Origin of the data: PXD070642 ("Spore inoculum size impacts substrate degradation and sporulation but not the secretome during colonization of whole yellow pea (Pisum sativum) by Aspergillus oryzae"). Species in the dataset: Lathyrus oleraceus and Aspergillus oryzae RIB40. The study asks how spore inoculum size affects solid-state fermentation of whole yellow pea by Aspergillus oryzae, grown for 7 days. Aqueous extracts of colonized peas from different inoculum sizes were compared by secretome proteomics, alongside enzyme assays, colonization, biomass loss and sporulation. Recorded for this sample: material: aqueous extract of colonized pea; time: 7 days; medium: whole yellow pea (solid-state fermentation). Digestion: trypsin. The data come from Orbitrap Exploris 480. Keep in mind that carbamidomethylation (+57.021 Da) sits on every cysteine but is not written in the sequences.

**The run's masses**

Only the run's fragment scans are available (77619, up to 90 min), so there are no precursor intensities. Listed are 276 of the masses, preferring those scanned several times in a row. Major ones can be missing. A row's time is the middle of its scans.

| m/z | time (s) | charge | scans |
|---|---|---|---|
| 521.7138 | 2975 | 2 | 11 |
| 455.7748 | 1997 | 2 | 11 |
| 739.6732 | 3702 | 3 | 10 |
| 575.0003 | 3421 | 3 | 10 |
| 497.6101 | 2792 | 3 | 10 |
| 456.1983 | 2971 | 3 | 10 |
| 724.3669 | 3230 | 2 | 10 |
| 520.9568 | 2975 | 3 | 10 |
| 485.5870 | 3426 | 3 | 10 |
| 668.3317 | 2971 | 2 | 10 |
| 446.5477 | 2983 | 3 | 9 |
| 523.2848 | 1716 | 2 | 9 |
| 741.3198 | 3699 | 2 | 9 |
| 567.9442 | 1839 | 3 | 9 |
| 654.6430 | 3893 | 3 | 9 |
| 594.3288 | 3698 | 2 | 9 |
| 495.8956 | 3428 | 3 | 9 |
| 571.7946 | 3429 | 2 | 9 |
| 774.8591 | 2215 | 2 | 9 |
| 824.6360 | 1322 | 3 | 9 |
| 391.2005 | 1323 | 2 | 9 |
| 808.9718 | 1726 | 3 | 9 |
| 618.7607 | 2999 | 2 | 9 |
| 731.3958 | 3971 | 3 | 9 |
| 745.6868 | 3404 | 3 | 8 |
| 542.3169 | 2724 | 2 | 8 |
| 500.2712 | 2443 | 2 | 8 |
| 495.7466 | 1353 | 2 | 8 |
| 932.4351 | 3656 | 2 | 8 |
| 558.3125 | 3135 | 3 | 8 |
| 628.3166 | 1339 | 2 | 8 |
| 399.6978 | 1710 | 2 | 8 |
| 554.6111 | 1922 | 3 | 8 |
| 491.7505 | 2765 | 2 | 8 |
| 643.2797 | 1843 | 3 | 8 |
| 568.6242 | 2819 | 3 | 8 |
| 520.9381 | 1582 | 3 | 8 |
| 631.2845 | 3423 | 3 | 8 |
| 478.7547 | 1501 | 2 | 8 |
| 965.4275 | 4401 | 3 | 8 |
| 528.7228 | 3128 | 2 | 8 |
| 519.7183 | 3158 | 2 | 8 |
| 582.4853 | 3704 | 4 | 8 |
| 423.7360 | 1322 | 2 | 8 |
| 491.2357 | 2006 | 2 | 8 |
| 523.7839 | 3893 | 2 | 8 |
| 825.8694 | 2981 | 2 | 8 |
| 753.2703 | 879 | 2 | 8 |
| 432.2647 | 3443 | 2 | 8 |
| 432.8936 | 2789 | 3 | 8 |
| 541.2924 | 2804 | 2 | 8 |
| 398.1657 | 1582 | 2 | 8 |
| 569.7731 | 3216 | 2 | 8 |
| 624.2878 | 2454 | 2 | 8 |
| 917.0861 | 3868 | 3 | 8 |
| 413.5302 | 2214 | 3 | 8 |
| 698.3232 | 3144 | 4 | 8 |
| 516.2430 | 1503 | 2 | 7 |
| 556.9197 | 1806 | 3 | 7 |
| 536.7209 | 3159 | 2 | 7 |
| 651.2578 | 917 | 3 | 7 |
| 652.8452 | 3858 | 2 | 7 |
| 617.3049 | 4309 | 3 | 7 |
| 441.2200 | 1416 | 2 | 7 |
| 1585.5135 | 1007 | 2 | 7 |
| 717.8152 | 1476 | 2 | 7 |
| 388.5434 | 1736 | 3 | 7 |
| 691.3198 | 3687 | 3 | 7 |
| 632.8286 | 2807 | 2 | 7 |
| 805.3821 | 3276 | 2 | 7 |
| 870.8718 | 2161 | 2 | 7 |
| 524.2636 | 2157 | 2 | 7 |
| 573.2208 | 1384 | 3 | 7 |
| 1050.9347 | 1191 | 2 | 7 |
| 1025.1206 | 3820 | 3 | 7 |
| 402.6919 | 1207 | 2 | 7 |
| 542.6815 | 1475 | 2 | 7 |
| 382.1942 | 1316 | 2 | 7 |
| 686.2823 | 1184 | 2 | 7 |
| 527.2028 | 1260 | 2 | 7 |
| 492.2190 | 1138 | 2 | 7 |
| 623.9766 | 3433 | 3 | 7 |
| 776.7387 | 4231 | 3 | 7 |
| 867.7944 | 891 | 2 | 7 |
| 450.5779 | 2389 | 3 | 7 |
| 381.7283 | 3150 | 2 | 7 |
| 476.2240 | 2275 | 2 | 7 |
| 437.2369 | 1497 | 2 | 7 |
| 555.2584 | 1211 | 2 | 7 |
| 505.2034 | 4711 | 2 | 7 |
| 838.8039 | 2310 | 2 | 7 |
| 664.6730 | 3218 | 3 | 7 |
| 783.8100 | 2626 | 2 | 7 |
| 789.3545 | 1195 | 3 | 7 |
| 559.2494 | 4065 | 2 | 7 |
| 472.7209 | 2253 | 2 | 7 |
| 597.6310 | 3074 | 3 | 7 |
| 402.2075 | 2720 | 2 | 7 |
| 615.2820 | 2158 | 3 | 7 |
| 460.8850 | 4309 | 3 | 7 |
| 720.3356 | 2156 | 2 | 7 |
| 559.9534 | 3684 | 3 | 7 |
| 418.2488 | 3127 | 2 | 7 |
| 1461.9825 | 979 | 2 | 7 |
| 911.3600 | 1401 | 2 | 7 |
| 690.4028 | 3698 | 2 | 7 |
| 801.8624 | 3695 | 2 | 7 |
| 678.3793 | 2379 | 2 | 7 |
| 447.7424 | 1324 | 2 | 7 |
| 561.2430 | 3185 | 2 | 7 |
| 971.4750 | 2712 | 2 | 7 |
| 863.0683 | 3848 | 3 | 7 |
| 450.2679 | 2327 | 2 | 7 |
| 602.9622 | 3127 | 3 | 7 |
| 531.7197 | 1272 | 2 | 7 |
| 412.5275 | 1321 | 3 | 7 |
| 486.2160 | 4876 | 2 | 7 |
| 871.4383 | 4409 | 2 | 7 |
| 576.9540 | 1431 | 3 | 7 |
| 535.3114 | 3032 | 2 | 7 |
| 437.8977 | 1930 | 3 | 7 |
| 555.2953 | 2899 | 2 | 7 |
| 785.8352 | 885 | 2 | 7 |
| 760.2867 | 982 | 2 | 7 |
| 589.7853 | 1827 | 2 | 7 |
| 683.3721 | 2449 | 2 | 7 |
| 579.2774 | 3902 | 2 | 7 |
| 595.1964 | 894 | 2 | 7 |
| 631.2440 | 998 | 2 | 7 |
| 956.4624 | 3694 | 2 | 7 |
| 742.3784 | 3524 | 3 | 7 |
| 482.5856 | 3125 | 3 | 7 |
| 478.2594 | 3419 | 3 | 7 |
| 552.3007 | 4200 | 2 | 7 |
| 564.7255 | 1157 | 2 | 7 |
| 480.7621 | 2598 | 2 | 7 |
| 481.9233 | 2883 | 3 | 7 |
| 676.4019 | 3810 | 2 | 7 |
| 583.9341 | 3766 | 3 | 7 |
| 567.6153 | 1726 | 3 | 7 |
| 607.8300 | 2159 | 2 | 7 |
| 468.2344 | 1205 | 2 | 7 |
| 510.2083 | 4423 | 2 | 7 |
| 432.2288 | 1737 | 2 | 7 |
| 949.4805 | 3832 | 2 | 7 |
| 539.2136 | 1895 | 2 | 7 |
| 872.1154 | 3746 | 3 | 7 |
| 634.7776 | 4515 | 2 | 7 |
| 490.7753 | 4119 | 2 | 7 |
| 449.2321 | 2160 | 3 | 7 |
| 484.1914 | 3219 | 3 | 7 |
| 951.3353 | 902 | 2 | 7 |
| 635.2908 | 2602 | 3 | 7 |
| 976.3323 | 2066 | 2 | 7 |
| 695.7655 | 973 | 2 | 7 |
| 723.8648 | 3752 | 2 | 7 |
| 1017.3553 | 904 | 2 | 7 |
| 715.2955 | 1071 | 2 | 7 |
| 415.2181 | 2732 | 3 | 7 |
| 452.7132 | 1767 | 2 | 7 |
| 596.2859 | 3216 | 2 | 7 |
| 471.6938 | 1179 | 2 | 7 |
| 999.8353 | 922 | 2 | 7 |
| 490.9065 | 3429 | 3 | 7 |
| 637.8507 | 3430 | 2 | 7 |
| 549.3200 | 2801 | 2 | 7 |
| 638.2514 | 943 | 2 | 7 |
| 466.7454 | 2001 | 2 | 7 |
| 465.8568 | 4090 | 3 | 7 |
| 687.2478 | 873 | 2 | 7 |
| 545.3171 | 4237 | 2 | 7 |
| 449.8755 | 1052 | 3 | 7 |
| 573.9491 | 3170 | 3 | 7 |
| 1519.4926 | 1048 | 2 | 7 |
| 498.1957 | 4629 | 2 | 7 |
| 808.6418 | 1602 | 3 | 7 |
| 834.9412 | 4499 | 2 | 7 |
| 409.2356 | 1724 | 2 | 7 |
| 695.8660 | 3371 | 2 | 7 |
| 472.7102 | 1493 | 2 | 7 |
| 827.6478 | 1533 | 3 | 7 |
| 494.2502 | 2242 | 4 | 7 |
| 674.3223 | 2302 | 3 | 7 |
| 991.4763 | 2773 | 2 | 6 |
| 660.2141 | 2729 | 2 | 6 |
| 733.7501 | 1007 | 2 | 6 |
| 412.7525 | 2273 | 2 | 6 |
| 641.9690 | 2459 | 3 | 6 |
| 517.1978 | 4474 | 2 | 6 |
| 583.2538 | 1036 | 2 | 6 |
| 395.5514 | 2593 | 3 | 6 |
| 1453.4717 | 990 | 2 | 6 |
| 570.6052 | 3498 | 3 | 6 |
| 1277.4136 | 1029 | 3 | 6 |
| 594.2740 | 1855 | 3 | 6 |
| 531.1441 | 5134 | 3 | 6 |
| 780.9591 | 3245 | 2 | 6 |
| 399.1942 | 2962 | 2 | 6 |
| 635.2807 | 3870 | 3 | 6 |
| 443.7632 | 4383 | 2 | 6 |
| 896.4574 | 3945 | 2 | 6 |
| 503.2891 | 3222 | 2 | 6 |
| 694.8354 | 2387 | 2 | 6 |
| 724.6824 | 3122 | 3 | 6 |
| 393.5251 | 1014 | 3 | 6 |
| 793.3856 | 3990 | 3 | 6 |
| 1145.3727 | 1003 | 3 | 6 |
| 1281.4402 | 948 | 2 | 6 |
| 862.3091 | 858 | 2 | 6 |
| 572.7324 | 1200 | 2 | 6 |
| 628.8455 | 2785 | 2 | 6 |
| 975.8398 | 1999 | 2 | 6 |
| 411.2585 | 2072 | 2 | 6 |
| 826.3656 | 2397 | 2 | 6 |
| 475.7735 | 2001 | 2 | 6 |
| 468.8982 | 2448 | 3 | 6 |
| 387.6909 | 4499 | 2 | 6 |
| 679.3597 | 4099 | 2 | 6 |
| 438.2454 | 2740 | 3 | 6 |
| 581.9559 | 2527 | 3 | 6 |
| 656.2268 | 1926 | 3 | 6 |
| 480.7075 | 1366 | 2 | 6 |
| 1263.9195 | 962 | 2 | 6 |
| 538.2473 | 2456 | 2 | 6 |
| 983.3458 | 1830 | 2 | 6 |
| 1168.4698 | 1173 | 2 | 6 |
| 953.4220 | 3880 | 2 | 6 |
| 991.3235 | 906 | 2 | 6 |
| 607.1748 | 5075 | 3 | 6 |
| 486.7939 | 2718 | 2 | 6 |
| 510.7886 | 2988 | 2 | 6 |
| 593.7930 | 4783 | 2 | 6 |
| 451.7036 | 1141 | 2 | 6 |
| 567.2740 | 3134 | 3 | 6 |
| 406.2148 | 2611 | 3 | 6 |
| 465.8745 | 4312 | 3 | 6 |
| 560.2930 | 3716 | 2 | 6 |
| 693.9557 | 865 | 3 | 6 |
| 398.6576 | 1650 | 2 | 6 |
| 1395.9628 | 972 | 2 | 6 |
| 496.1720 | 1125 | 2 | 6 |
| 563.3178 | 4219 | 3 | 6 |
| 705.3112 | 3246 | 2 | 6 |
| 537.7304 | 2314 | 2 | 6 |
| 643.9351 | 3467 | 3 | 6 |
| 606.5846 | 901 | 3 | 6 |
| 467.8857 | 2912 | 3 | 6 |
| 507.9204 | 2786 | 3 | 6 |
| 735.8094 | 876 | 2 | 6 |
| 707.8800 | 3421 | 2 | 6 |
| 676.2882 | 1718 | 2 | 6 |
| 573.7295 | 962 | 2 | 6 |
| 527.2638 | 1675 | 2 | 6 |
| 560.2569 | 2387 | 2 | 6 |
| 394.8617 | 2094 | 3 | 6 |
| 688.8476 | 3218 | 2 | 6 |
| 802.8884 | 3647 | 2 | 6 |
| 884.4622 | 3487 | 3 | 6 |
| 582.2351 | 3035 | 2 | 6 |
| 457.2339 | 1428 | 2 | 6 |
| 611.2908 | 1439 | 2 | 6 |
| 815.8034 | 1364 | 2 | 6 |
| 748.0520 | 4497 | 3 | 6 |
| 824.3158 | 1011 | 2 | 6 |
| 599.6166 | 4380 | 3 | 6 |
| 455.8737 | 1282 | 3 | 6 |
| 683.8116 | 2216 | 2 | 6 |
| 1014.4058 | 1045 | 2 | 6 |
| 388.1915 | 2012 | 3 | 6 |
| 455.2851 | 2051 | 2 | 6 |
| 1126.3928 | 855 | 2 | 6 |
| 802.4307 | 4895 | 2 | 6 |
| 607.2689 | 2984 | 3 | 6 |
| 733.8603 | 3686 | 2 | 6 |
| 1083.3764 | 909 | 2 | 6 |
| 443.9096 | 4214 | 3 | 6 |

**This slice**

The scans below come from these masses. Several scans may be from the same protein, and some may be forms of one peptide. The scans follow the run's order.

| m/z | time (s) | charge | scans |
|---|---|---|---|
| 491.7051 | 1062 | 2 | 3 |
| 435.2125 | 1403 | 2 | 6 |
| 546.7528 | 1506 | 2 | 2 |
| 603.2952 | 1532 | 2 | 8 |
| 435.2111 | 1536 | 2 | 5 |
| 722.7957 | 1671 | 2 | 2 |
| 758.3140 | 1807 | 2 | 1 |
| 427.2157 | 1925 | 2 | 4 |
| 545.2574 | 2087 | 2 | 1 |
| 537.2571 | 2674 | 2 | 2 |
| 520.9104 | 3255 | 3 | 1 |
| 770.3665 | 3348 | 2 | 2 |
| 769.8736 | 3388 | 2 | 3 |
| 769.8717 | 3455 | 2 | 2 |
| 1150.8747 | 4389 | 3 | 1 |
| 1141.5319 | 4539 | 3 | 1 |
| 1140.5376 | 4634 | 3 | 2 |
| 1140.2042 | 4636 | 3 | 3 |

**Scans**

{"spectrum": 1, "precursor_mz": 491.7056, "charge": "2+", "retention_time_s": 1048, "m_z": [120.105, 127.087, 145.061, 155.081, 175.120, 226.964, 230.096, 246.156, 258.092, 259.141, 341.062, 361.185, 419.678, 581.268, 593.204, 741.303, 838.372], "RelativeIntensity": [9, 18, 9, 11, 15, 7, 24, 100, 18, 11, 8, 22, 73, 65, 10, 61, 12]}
Assignment: SGPCGYN(deam)AR (99%)
From: Inactive AA13 family lytic polysaccharide monooxygenase (AA13, Q2U8Y3)
Identified fragments: int GP-CO at 127.087; b2+ at 145.061; int GP at 155.081; y1+ at 175.120; int PC-CO at 230.096; y2+ at 246.156; int PC at 258.092; y3+ at 361.185; y7++ at 419.678; y5+ at 581.268; int PCGYN(deam) at 593.204; y6+ at 741.303

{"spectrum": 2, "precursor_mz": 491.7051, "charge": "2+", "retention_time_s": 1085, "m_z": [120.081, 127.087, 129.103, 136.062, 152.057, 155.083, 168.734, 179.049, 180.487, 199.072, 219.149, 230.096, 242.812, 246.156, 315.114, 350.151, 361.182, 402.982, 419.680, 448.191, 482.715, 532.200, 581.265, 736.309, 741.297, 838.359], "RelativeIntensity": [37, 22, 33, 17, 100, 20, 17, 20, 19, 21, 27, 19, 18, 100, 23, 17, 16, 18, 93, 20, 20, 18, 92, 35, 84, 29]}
Same precursor as scan 1. Shared peaks include scan 1's y2+, y3+, y5+, y6+ and y7++.
Assignment: SGPCGYN(deam)AR (99%)
From: Inactive AA13 family lytic polysaccharide monooxygenase (AA13, Q2U8Y3)
Identified fragments: int GP-CO at 127.087; int GP at 155.083; y2+ at 246.156; int GPC at 315.114; y3+ at 361.182; y7++ at 419.680; y8++ at 448.191; y5+ at 581.265; y6+ at 741.297; y7+ at 838.359

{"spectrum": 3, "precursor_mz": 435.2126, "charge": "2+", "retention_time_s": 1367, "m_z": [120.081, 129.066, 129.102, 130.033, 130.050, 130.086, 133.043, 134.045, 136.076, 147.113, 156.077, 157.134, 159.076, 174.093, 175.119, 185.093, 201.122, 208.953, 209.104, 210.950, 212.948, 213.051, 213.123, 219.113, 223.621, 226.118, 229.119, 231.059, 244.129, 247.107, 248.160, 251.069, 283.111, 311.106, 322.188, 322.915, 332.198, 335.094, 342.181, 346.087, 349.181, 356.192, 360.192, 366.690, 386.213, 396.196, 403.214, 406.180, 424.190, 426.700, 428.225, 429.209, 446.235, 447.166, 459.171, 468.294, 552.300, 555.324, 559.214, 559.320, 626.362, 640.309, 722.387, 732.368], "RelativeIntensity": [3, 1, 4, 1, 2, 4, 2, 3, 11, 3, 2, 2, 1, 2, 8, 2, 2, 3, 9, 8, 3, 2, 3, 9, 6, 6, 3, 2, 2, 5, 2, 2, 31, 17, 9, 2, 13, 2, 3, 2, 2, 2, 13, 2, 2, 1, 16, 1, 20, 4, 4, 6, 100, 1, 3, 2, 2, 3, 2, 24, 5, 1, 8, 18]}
Assignment: M(ox)YIPSSR (99%)
From: Inactive AA13 family lytic polysaccharide monooxygenase (AA13, Q2U8Y3)
Identified fragments: imm(Y) at 136.076; y1+ at 175.119; int PS at 185.093; y4++ at 223.621; b2-CH4SO+ at 247.107; a2+ at 283.111; b2+ at 311.106; y3+ at 349.181; b3-CH4SO+ at 360.192; a3+ at 396.196; precursor-CH4SO++ at 403.214; b3-H2O+ at 406.180; b3+ at 424.190; precursor-NH3++ at 426.700; y4-H2O+ at 428.225; y4-NH3+ at 429.209; y4+ at 446.235; y5+ at 559.320; y6+ at 722.387

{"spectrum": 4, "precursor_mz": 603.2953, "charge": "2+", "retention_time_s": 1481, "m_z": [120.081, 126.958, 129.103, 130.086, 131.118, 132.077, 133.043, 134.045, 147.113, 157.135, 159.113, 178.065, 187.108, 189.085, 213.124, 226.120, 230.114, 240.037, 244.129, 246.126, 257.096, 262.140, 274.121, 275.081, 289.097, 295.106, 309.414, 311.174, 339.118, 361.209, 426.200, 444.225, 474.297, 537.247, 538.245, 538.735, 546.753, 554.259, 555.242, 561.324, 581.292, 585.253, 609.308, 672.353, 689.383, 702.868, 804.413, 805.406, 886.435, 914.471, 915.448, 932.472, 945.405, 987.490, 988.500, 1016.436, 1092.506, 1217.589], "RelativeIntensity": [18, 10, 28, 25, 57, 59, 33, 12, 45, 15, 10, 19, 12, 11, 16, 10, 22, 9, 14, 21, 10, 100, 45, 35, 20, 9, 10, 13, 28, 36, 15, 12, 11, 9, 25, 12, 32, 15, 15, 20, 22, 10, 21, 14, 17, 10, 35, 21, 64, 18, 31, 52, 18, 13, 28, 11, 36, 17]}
Assignment: ICQDQSIVDK (99%)
From: Inactive AA13 family lytic polysaccharide monooxygenase (AA13, Q2U8Y3)
Identified fragments: y1-H2O+ at 129.103; y1-NH3+ at 130.086; imm(C(cam)) at 133.043; y1+ at 147.113; y2-H2O+ at 244.129; a2+ at 246.126; y2+ at 262.140; b2+ at 274.121; int CQ at 289.097; y3+ at 361.209; y4+ at 474.297; y9-NH3++ at 538.245; y9++ at 546.753; y5+ at 561.324; y6-NH3+ at 672.353; y6+ at 689.383; y7+ at 804.413; y8-H2O+ at 914.471; y8-NH3+ at 915.448; y8+ at 932.472; y9+ at 1092.506

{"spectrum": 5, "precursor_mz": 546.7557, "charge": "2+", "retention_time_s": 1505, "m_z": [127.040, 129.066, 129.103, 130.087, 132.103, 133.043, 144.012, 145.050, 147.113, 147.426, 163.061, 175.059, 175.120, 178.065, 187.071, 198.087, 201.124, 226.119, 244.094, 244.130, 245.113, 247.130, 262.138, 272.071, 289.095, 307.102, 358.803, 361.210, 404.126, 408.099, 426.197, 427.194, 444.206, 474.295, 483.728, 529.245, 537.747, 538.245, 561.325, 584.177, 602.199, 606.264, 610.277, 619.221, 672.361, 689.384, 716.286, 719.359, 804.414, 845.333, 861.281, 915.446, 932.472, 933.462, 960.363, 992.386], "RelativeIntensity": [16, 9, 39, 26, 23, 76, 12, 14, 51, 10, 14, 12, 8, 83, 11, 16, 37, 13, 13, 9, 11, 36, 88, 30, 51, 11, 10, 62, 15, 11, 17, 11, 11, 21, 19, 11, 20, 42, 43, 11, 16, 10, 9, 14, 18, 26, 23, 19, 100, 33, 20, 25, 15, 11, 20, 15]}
Relative to scan 4, this peptide measures about 113.08 Da lighter. Shared peaks include that scan's y1+, y2+, y3+, y4+, y5+, y6+, y7+ and y8+.
Assignment: CQDQSIVDK (99%)
From: Inactive AA13 family lytic polysaccharide monooxygenase (AA13, Q2U8Y3)
Identified fragments: y1-H2O+ at 129.103; y1-NH3+ at 130.087; a1+ at 133.043; y1+ at 147.113; int SI at 201.124; int QD at 244.094; y2-H2O+ at 244.130; y2-NH3+ at 245.113; y2+ at 262.138; b2-NH3+ at 272.071; b2+ at 289.095; y3+ at 361.210; b3+ at 404.126; y4+ at 474.295; precursor-H2O++ at 537.747; precursor-NH3++ at 538.245; y5+ at 561.325; b5-NH3+ at 602.199; b5+ at 619.221; y6-NH3+ at 672.361; y6+ at 689.384; y7+ at 804.414; y8-NH3+ at 915.446; y8+ at 932.472

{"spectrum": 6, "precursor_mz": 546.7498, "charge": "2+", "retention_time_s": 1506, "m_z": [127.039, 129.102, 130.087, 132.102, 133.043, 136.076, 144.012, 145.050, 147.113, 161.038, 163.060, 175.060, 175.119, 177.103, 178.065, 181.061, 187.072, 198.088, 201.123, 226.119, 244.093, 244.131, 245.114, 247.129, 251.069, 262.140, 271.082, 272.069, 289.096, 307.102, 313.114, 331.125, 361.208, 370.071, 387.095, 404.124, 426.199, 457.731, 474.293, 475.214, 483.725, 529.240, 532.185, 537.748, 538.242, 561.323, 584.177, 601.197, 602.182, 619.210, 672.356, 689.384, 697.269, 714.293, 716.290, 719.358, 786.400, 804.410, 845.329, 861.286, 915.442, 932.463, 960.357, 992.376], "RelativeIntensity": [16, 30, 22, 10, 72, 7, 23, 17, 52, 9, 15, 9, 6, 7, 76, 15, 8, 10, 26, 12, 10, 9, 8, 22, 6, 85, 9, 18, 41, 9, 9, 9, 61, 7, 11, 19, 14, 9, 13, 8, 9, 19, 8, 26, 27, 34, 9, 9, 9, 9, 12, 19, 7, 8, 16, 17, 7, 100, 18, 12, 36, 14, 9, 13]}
The same precursor as scan 5 and at about the same time. The peaks in common include scan 5's y1+, y2+, y3+, y4+, y5+, y6+, y7+ and y8+.
Assignment: CQDQSIVDK (99%)
From: Inactive AA13 family lytic polysaccharide monooxygenase (AA13, Q2U8Y3)
Identified fragments: y1-H2O+ at 129.102; y1-NH3+ at 130.087; a1+ at 133.043; y1+ at 147.113; int SI at 201.123; int QD at 244.093; y2-H2O+ at 244.131; y2-NH3+ at 245.114; y2+ at 262.140; b2-NH3+ at 272.069; b2+ at 289.096; int DQS-H2O at 313.114; int DQS at 331.125; y3+ at 361.208; b3-NH3+ at 387.095; b3+ at 404.124; y8-H2O++ at 457.731; y4+ at 474.293; b4+ at 532.185; precursor-H2O++ at 537.748; precursor-NH3++ at 538.242; y5+ at 561.323; b5-NH3+ at 602.182; b5+ at 619.210; y6-NH3+ at 672.356; y6+ at 689.384; b6-H2O+ at 714.293; y7-H2O+ at 786.400; y7+ at 804.410; y8-NH3+ at 915.442; y8+ at 932.463

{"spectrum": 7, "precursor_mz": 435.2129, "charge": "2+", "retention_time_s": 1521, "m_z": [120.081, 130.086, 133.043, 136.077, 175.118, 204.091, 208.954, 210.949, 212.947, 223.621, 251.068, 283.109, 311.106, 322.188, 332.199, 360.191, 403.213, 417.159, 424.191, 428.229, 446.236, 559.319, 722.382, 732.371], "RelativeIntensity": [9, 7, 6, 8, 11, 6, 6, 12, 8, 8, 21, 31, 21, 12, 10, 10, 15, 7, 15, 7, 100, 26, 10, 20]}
The same precursor as scan 3, but 3 min later. The peaks in common include that scan's b2+, b3+, y1+, y4+, y4++, y5+ and y6+.
Assignment: M(ox)YIPSSR (98%)
From: Inactive AA13 family lytic polysaccharide monooxygenase (AA13, Q2U8Y3)
Identified fragments: imm(Y) at 136.077; y1+ at 175.118; y4++ at 223.621; a2+ at 283.109; b2+ at 311.106; b3-CH4SO+ at 360.191; precursor-CH4SO++ at 403.213; b3+ at 424.191; y4-H2O+ at 428.229; y4+ at 446.236; y5+ at 559.319; y6+ at 722.382

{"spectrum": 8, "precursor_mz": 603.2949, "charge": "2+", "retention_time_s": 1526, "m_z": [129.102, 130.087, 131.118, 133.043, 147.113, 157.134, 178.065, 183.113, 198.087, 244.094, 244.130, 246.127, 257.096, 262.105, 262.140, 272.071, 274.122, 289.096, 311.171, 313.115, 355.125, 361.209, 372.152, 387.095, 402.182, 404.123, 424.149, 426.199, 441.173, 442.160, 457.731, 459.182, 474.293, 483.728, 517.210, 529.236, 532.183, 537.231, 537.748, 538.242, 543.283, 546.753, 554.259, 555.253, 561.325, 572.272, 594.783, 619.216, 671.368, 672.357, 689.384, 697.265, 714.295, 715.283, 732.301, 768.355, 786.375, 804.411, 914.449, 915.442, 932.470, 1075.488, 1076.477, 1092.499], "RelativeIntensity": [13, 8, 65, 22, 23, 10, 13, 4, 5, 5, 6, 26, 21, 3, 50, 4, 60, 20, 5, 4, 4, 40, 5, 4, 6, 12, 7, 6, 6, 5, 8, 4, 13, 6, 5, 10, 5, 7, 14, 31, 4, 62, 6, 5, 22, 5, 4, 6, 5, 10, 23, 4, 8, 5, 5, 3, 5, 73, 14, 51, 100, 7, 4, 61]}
Same precursor as scan 4. The peaks in common include scan 4's y3+, y4+, y5+, y6+, y7+, y8+, y9+ and y9++.
Assignment: ICQDQSIVDK (99%)
From: Inactive AA13 family lytic polysaccharide monooxygenase (AA13, Q2U8Y3)
Identified fragments: y1-H2O+ at 129.102; y1-NH3+ at 130.087; imm(C(cam)) at 133.043; y1+ at 147.113; int QD at 244.094; y2-H2O+ at 244.130; a2+ at 246.127; y2+ at 262.140; b2+ at 274.122; int CQ at 289.096; y3+ at 361.209; int QDQ at 372.152; b3+ at 402.182; int CQD at 404.123; y8-H2O++ at 457.731; int QDQS at 459.182; y4+ at 474.293; b4+ at 517.210; int CQDQ at 532.183; y9-H2O++ at 537.748; y9-NH3++ at 538.242; y9++ at 546.753; y5+ at 561.325; precursor-NH3++ at 594.783; y6-H2O+ at 671.368; y6-NH3+ at 672.357; y6+ at 689.384; b6-H2O+ at 714.295; b6+ at 732.301; y7+ at 804.411; y8-NH3+ at 915.442; y8+ at 932.470; y9+ at 1092.499

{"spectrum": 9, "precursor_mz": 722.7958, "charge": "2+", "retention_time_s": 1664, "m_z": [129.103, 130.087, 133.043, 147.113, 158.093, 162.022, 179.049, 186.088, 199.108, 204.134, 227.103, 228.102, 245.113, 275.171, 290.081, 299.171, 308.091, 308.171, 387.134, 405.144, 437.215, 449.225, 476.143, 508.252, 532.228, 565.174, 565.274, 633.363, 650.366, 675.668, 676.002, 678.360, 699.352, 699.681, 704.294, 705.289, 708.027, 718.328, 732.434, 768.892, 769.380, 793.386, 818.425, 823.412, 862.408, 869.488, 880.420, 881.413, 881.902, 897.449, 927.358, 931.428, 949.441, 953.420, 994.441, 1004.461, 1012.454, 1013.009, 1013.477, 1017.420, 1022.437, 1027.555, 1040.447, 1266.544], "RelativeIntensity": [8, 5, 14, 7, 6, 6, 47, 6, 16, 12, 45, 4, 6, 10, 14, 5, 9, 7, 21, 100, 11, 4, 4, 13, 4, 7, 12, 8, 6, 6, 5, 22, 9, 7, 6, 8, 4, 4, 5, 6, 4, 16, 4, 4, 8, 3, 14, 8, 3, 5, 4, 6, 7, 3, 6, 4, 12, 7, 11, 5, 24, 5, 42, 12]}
Assignment: LGHEAGIDSCPEC (99%)
From: Inactive AA13 family lytic polysaccharide monooxygenase (AA13, Q2U8Y3)
Identified fragments: imm(C(cam)) at 133.043; y1+ at 179.049; int PE-CO at 199.108; int PE at 227.103; y2-H2O+ at 290.081; y2+ at 308.091; b3+ at 308.171; y3-H2O+ at 387.134; y3+ at 405.144; b4+ at 437.215; b5+ at 508.252; y4+ at 565.174; b6+ at 565.274; a7+ at 650.366; b7+ at 678.360; b8+ at 793.386; b9-H2O+ at 862.408; b9+ at 880.420; a10+ at 1012.454; b10-H2O+ at 1022.437; b10+ at 1040.447; b12+ at 1266.544

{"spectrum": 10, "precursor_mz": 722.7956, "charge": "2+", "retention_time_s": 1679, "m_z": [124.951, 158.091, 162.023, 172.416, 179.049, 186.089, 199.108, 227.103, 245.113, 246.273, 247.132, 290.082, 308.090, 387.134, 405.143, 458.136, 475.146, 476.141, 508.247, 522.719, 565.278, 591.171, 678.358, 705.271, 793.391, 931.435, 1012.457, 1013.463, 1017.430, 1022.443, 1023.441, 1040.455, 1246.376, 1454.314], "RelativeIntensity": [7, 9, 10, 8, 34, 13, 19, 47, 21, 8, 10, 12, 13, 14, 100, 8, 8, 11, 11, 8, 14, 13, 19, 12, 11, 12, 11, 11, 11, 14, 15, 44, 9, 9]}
Same precursor as scan 9 and at about the same time. Recurring here: that scan's b5+, b6+, b7+, b8+, b10+, y1+, y2+ and y3+.
Assignment: LGHEAGIDSCPEC (99%)
From: Inactive AA13 family lytic polysaccharide monooxygenase (AA13, Q2U8Y3)
Identified fragments: y1+ at 179.049; int PE-CO at 199.108; int PE at 227.103; y2-H2O+ at 290.082; y2+ at 308.090; y3-H2O+ at 387.134; y3+ at 405.143; b5+ at 508.247; b6+ at 565.278; b7+ at 678.358; b8+ at 793.391; a10+ at 1012.457; a10+ iso1 at 1013.463; b10-H2O+ at 1022.443; b10-H2O+ iso1 at 1023.441; b10+ at 1040.455

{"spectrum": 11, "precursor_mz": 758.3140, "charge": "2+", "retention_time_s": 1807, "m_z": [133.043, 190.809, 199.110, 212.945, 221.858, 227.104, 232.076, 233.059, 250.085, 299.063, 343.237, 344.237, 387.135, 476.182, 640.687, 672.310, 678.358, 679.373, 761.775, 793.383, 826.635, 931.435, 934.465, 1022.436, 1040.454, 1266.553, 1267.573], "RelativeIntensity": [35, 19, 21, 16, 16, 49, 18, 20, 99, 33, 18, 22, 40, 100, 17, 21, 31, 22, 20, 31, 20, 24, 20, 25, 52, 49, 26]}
Against scan 9, this peptide measures about 71.04 Da heavier. Shared peaks include scan 9's b7+, b8+, b10+ and b12+. Moved by the same mass: scan 9's y1+ to 250.085 (y2+ here), y3+ to 476.182 (y4+ here).
Assignment: LGHEAGIDSCPECA (90%)
From: Inactive AA13 family lytic polysaccharide monooxygenase (AA13, Q2U8Y3)
Identified fragments: imm(C(cam)) at 133.043; int PE-CO at 199.110; int PE at 227.104; y2-H2O+ at 232.076; y2+ at 250.085; int CPE at 387.135; y4+ at 476.182; b7+ at 678.358; b8+ at 793.383; b10-H2O+ at 1022.436; b10+ at 1040.454; b12+ at 1266.553

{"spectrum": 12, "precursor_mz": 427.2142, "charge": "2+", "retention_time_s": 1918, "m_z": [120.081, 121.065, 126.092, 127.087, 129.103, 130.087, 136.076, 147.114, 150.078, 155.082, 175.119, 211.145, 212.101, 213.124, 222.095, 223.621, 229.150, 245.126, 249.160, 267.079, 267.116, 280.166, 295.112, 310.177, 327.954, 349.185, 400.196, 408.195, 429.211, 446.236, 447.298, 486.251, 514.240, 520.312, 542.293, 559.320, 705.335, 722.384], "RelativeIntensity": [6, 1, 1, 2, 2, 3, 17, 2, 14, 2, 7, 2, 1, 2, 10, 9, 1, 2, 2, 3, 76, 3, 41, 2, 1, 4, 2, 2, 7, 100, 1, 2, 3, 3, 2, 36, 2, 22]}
Compared with scan 3, this peptide measures about 16.00 Da lighter. Shared peaks include that scan's y1+, y3+, y4+, y4++, y5+ and y6+. Moved by the same mass: that scan's b2+ to 295.112, b3+ to 408.195.
Assignment: MYIPSSR (98%)
From: Inactive AA13 family lytic polysaccharide monooxygenase (AA13, Q2U8Y3)
Identified fragments: imm(Y) at 136.076; y1+ at 175.119; int IP at 211.145; y4++ at 223.621; y2-NH3+ at 245.126; a2+ at 267.116; y5++ at 280.166; b2+ at 295.112; y3+ at 349.185; b3+ at 408.195; y4-NH3+ at 429.211; y4+ at 446.236; y5-NH3+ at 542.293; y5+ at 559.320; y6+ at 722.384

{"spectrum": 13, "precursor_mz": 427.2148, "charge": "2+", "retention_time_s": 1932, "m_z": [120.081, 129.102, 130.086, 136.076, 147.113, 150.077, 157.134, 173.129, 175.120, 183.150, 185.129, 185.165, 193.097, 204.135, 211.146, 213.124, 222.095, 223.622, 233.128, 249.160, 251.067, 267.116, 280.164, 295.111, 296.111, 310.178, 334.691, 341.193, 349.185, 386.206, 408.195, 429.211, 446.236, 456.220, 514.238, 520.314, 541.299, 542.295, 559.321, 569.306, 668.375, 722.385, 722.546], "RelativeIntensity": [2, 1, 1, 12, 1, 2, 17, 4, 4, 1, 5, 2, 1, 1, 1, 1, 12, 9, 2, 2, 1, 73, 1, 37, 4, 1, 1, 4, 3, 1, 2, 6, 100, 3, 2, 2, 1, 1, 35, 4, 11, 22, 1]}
Same precursor as scan 12 and at about the same time. Recurring here: scan 12's b3+, y1+, y3+, y4+, y4++, y5+, y5++ and y6+.
Assignment: MYIPSSR (98%)
From: Inactive AA13 family lytic polysaccharide monooxygenase (AA13, Q2U8Y3)
Identified fragments: imm(Y) at 136.076; y1+ at 175.120; int IP-CO at 183.150; int IP at 211.146; y4++ at 223.622; a2+ at 267.116; y5++ at 280.164; b2+ at 295.111; y3+ at 349.185; b3+ at 408.195; y4-NH3+ at 429.211; y4+ at 446.236; y5-NH3+ at 542.295; y5+ at 559.321; y6+ at 722.385

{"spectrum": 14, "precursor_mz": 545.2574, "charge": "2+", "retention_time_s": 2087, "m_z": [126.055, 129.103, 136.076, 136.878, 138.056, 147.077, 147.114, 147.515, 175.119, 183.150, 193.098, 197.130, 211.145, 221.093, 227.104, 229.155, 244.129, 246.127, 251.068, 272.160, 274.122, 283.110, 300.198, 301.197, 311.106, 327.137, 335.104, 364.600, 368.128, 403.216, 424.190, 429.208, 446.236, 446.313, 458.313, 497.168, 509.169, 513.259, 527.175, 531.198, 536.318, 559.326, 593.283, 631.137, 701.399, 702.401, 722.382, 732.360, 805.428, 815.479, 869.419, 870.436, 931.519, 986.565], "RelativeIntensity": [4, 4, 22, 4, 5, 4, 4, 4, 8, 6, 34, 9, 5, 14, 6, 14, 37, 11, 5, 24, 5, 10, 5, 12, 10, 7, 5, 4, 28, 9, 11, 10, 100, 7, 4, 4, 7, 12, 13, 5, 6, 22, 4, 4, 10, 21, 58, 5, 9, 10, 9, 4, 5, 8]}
Against scan 7, the neutral mass is about 220.09 Da heavier. The peaks in common include that scan's y1+, y4+, y5+ and y6+.
Assignment: GYM(ox)YIPSSR (99%)
From: Inactive AA13 family lytic polysaccharide monooxygenase (AA13, Q2U8Y3)
Identified fragments: imm(Y) at 136.076; y1+ at 175.119; int IP-CO at 183.150; a2+ at 193.098; int IP at 211.145; b2+ at 221.093; int YM(ox)-CO at 283.110; int YM(ox) at 311.106; b3+ at 368.128; int M(ox)YI at 424.190; y4-NH3+ at 429.208; y4+ at 446.236; precursor-CH4SO++ at 513.259; y5+ at 559.326; y6+ at 722.382; y7+ at 869.419

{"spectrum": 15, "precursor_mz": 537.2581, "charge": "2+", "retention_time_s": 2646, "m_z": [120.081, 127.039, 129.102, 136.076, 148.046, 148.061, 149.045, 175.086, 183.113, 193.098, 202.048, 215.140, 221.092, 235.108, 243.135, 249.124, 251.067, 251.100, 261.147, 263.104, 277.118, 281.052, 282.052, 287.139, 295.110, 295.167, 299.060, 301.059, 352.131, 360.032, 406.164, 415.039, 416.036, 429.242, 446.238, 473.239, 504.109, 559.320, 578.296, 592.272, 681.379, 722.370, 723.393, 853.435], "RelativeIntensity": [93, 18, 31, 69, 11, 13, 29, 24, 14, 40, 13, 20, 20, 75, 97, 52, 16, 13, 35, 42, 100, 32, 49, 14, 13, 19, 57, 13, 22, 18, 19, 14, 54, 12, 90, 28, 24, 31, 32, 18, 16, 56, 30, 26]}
Relative to scan 14, this peptide measures about 16.00 Da lighter. Recurring here: that scan's b2+, y4+, y5+ and y6+. Shifted by that mass: that scan's b3+ to 352.131, y7+ to 853.435.
Assignment: GYMYIPSSR (98%)
From: Inactive AA13 family lytic polysaccharide monooxygenase (AA13, Q2U8Y3)
Identified fragments: imm(Y) at 136.076; a2+ at 193.098; b2+ at 221.092; b3+ at 352.131; y4+ at 446.238; y5+ at 559.320; y6+ at 722.370; y7+ at 853.435

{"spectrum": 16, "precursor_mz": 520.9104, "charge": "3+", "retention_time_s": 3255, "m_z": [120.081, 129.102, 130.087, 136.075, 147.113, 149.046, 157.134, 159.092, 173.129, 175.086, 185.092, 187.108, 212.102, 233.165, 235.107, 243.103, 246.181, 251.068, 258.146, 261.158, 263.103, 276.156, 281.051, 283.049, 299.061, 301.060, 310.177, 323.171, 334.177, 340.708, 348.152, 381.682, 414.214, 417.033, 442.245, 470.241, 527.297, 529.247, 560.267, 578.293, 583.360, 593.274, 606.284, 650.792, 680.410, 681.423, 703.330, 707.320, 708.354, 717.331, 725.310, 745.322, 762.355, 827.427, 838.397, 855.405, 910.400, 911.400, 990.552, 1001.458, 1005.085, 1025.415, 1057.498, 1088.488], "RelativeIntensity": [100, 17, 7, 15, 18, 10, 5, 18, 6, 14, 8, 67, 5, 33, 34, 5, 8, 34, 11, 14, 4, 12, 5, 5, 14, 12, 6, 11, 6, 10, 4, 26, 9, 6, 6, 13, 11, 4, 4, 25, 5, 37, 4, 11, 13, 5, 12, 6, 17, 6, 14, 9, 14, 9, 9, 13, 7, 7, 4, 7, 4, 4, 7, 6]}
Assignment: FLDPSYLPTNDEK with a sodium ion in place of a proton (+21.982 Da); the site is not settled (90%)
From: Inactive AA13 family lytic polysaccharide monooxygenase (AA13, Q2U8Y3)
Identified fragments: imm(F) at 120.081; y1-H2O+ at 129.102; y1-NH3+ at 130.087; imm(Y) at 136.075; y1+ at 147.113; a2+ at 233.165; y2-H2O+ at 258.146; b2+ at 261.158; y2+ at 276.156; b5+ at 560.267; y10++ at 593.274; y11++ at 650.792; y12++ at 707.320; y6+ at 725.310; y7+ at 838.397; y8+ at 1001.458; y9+ at 1088.488

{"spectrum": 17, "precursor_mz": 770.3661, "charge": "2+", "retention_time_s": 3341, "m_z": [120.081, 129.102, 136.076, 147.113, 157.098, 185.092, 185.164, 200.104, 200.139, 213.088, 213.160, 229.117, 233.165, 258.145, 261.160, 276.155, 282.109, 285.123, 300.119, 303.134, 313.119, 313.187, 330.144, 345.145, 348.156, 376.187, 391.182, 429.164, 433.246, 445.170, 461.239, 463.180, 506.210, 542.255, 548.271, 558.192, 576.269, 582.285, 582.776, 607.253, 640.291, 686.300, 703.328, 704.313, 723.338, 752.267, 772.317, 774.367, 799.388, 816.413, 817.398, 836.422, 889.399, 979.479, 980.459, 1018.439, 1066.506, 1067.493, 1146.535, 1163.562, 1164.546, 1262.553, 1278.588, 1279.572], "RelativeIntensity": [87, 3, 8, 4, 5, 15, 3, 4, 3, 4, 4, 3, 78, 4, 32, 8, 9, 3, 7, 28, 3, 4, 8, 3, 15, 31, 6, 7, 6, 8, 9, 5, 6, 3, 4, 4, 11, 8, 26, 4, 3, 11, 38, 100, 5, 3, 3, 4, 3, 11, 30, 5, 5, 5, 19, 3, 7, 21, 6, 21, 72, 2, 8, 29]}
Relative to scan 16, the neutral mass is about 20.99 Da lighter. Recurring here: that scan's b2+, y1+ and y2+. Moved by the same mass, divided by the ion's charge: scan 16's y6+ to 704.313, y7+ to 817.398, y8+ to 980.459, y9+ to 1067.493, y10++ to 582.776.
Assignment: FLDPSYLPTN(deam)DEK (99%)
From: Inactive AA13 family lytic polysaccharide monooxygenase (AA13, Q2U8Y3)
Identified fragments: imm(F) at 120.081; y1-H2O+ at 129.102; imm(Y) at 136.076; y1+ at 147.113; int PS-CO at 157.098; int PS at 185.092; int DP at 213.088; int LD at 229.117; a2+ at 233.165; y2-H2O+ at 258.145; b2+ at 261.160; y2+ at 276.155; int DPS-H2O at 282.109; int DPS at 300.119; int PSY-H2O at 330.144; int PSY at 348.156; b3+ at 376.187; y3+ at 391.182; int PTN(deam)D at 429.164; int PSYL at 461.239; int DPSY at 463.180; y4+ at 506.210; y10++ at 582.776; y5+ at 607.253; y11++ at 640.291; y6-H2O+ at 686.300; y6+ at 704.313; b6+ at 723.338; y7-H2O+ at 799.388; y7+ at 817.398; b7+ at 836.422; y8+ at 980.459; y9+ at 1067.493; y10-H2O+ at 1146.535; y10+ at 1164.546; y11-NH3+ at 1262.553; y11+ at 1279.572

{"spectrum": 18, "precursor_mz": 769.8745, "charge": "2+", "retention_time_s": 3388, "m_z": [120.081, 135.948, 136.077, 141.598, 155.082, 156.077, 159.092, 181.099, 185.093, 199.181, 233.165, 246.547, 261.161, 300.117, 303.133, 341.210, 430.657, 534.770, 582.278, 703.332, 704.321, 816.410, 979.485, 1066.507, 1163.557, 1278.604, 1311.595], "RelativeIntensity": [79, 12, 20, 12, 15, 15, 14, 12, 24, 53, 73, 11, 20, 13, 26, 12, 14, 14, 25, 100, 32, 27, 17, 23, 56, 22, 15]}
Compared with scan 17, this peptide measures about 0.98 Da lighter. Shared peaks include that scan's b2+. Moved by the same mass: scan 17's y6+ to 703.332, y7+ to 816.410, y8+ to 979.485, y9+ to 1066.507, y10+ to 1163.557.
Assignment: FLDPSYLPTNDEK (99%)
From: Inactive AA13 family lytic polysaccharide monooxygenase (AA13, Q2U8Y3)
Identified fragments: imm(F) at 120.081; imm(Y) at 136.077; int PS at 185.093; a2+ at 233.165; b2+ at 261.161; y10++ at 582.278; y6+ at 703.332; y7+ at 816.410; y8+ at 979.485; y9+ at 1066.507; y10+ at 1163.557; y11+ at 1278.604

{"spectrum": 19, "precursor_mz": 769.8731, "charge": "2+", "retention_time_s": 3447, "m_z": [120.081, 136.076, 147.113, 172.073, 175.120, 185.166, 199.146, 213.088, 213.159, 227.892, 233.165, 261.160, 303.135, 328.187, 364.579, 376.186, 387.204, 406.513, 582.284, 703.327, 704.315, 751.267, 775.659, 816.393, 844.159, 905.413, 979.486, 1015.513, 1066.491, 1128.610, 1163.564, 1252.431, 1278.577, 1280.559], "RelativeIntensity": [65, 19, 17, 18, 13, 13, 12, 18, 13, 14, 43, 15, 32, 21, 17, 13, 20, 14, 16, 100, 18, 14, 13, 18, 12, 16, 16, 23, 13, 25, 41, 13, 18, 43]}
The same precursor as scan 18. Shared peaks include that scan's b2+, y6+, y7+, y8+, y9+, y10+, y10++ and y11+.
Assignment: FLDPSYLPTNDEK (99%)
From: Inactive AA13 family lytic polysaccharide monooxygenase (AA13, Q2U8Y3)
Identified fragments: imm(F) at 120.081; imm(Y) at 136.076; y1+ at 147.113; int DP at 213.088; a2+ at 233.165; b2+ at 261.160; b3+ at 376.186; y10++ at 582.284; y6+ at 703.327; y7+ at 816.393; y8+ at 979.486; y9+ at 1066.491; y10+ at 1163.564; y11+ at 1278.577

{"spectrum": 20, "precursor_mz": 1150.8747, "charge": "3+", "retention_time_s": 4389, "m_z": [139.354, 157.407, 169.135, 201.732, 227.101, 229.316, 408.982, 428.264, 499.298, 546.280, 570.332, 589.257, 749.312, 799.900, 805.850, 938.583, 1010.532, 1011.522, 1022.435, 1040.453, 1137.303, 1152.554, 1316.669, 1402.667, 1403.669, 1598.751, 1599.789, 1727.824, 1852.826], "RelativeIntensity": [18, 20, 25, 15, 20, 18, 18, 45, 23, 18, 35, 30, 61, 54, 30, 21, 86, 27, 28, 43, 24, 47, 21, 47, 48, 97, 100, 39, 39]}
Assignment: LGHEAGIDSCPECAILEPVSSW(diox)PDLDAAPVGR (40%)
From: Inactive AA13 family lytic polysaccharide monooxygenase (AA13, Q2U8Y3), if the peptide is right
Identified fragments: y4+ at 428.264; y5+ at 499.298; y6+ at 570.332; b14++ at 749.312; y15++ at 799.900; b15++ at 805.850; y10+ at 1010.532; b10-H2O+ at 1022.435; b10+ at 1040.453; y13+ at 1402.667; y13+ iso1 at 1403.669; y16+ at 1727.824; b17+ at 1852.826

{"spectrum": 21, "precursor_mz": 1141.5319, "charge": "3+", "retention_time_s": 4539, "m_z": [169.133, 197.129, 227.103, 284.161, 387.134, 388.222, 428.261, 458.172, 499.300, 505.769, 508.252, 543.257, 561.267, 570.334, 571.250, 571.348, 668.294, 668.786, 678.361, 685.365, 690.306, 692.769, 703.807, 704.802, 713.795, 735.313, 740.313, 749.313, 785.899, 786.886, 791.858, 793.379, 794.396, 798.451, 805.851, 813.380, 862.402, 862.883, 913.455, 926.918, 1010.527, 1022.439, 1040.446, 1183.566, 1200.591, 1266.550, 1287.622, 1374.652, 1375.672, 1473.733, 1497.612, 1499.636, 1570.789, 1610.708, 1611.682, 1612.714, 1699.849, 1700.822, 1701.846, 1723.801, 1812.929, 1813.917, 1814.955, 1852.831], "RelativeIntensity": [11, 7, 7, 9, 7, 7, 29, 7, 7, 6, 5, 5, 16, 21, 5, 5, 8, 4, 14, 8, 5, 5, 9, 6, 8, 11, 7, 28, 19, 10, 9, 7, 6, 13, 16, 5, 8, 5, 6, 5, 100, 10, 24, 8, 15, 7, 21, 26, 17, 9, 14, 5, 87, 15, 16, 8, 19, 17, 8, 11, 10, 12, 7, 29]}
Compared with scan 11, this peptide measures about 1906.96 Da heavier. The peaks in common include scan 11's b7+, b8+, b10+ and b12+.
Assignment: LGHEAGIDSCPECAILEPVSSW(kyn)PDLDAAPVGR (90%)
From: Inactive AA13 family lytic polysaccharide monooxygenase (AA13, Q2U8Y3)
Identified fragments: int PV-CO at 169.133; int PV at 197.129; int PE at 227.103; int PVS at 284.161; int CPE at 387.134; y4+ at 428.261; int PECA at 458.172; y5+ at 499.300; y10++ at 505.769; b5+ at 508.252; int PVSSW(kyn) at 561.267; y6+ at 570.334; b7+ at 678.361; y7+ at 685.365; b13++ at 713.795; b14-H2O++ at 740.313; b14++ at 749.313; y15++ at 785.899; b8+ at 793.379; y8+ at 798.451; b15++ at 805.851; b16++ at 862.402; b17++ at 926.918; y10+ at 1010.527; b10-H2O+ at 1022.439; b10+ at 1040.446; y11-NH3+ at 1183.566; y11+ at 1200.591; b12+ at 1266.550; y12+ at 1287.622; y13+ at 1374.652; y14+ at 1473.733; b14+ at 1497.612; y15+ at 1570.789; b15+ at 1610.708; y16+ at 1699.849; b16+ at 1723.801; y17+ at 1812.929; b17+ at 1852.831

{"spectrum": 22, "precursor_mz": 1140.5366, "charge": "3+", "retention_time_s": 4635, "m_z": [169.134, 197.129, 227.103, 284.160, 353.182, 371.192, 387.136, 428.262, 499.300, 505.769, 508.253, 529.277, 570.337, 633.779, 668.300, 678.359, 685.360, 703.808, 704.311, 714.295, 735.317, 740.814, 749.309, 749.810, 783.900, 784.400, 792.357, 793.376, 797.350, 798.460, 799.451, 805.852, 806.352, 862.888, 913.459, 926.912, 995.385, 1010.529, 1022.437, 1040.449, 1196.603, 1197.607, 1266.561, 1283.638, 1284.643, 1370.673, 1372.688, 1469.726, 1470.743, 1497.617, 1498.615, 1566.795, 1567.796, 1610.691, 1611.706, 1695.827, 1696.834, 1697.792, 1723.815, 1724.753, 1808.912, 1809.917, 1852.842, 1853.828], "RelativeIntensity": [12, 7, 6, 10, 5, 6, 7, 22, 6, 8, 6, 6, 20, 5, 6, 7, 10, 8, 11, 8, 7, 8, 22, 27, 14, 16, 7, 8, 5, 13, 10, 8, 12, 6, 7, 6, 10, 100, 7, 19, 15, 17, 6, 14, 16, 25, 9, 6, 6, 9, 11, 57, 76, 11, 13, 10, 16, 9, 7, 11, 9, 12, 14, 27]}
Assignment: LGHEAGIDSCPECAILEPVSSWPDLDAAPVGR at M+1 (99%)
From: Inactive AA13 family lytic polysaccharide monooxygenase (AA13, Q2U8Y3)
Identified fragments: int PV-CO at 169.134; int PV at 197.129; int PE at 227.103; int PVS at 284.160; int EAGI at 371.192; int CPE at 387.136; y4+ at 428.262; y5+ at 499.300; y10++ at 505.769; b5+ at 508.253; y6+ at 570.337; b12++ at 633.779; b7+ at 678.359; y7+ at 685.360; b14++ at 749.309; b14++ iso1 at 749.810; y15++ at 783.900; y15++ iso1 at 784.400; b8+ at 793.376; y8+ at 798.460; b15++ at 805.852; b15++ iso1 at 806.352; y9+ at 913.459; b17++ at 926.912; y10+ at 1010.529; b10-H2O+ at 1022.437; b10+ at 1040.449; y11+ at 1196.603; y11+ iso1 at 1197.607; b12+ at 1266.561; y12+ at 1283.638; y12+ iso1 at 1284.643; y13+ at 1370.673; y14+ at 1469.726; b14+ at 1497.617; b14+ iso1 at 1498.615; y15+ at 1566.795; y15+ iso1 at 1567.796; b15+ at 1610.691; b15+ iso1 at 1611.706; y16+ at 1695.827; y16+ iso1 at 1696.834; y17+ at 1808.912; y17+ iso1 at 1809.917; b17+ at 1852.842

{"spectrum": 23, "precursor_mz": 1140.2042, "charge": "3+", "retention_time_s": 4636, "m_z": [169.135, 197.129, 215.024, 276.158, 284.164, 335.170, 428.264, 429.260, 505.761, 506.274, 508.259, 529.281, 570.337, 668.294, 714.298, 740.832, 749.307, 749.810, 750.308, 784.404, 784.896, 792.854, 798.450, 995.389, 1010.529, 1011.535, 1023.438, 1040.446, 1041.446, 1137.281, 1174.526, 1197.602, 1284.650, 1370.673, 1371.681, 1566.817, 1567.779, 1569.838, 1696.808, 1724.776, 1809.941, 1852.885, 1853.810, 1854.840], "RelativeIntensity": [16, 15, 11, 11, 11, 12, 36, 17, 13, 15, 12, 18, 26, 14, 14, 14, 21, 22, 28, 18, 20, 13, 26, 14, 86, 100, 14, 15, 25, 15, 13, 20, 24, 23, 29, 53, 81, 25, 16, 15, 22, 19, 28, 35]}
Against scan 21, the neutral mass is about 3.98 Da lighter. The peaks in common include that scan's b5+, b10+, b14++, y4+, y6+, y8+, y10+ and y10++. Shifted by that mass: scan 21's y13+ to 1370.673, y15+ to 1566.817.
Assignment: LGHEAGIDSCPECAILEPVSSWPDLDAAPVGR (90%)
From: Inactive AA13 family lytic polysaccharide monooxygenase (AA13, Q2U8Y3)
Identified fragments: int PVS at 284.164; y4+ at 428.264; y10++ at 505.761; b5+ at 508.259; y6+ at 570.337; b14++ at 749.307; b14++ iso1 at 749.810; b14++ iso2 at 750.308; y8+ at 798.450; y10+ at 1010.529; y10+ iso1 at 1011.535; b10+ at 1040.446; y13+ at 1370.673; y13+ iso1 at 1371.681; y15+ at 1566.817

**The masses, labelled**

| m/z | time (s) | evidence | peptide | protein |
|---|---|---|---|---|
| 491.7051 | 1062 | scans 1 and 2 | SGPCGYN(deam)AR | AA13 |
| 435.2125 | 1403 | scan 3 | M(ox)YIPSSR | AA13 |
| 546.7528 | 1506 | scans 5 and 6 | CQDQSIVDK | AA13 |
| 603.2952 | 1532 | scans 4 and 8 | ICQDQSIVDK | AA13 |
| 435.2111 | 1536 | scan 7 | M(ox)YIPSSR | AA13 |
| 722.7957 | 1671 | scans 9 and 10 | LGHEAGIDSCPEC | AA13 |
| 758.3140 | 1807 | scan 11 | LGHEAGIDSCPECA | AA13 |
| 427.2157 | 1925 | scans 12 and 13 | MYIPSSR | AA13 |
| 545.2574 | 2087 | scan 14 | GYM(ox)YIPSSR | AA13 |
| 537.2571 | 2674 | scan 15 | GYMYIPSSR | AA13 |
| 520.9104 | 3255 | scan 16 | FLDPSYLPTNDEK + a sodium ion in place of a proton (+21.982 Da) (site open) | AA13 |
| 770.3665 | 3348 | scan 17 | FLDPSYLPTN(deam)DEK | AA13 |
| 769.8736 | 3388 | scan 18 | FLDPSYLPTNDEK | AA13 |
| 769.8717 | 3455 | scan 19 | FLDPSYLPTNDEK | AA13 |
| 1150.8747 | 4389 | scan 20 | LGHEAGIDSCPECAILEPVSSW(diox)PDLDAAPVGR (only a guess) | AA13, if the peptide is right |
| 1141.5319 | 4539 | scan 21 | LGHEAGIDSCPECAILEPVSSW(kyn)PDLDAAPVGR | AA13 |
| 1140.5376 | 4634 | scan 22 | LGHEAGIDSCPECAILEPVSSWPDLDAAPVGR at M+1 | AA13 |
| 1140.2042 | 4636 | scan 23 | LGHEAGIDSCPECAILEPVSSWPDLDAAPVGR | AA13 |

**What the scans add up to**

- Scans 1, 2, 3, 4, 5, 6, 7, 8, 9, 10, 11, 12, 13, 14, 15, 16, 17, 18, 19, 21, 22 and 23: 9 peptides of Inactive AA13 family lytic polysaccharide monooxygenase (AA13, Q2U8Y3). These scans cover residues 48-56, 59-99 and 145-167 of its 279 residues. Scan 20 may belong here too.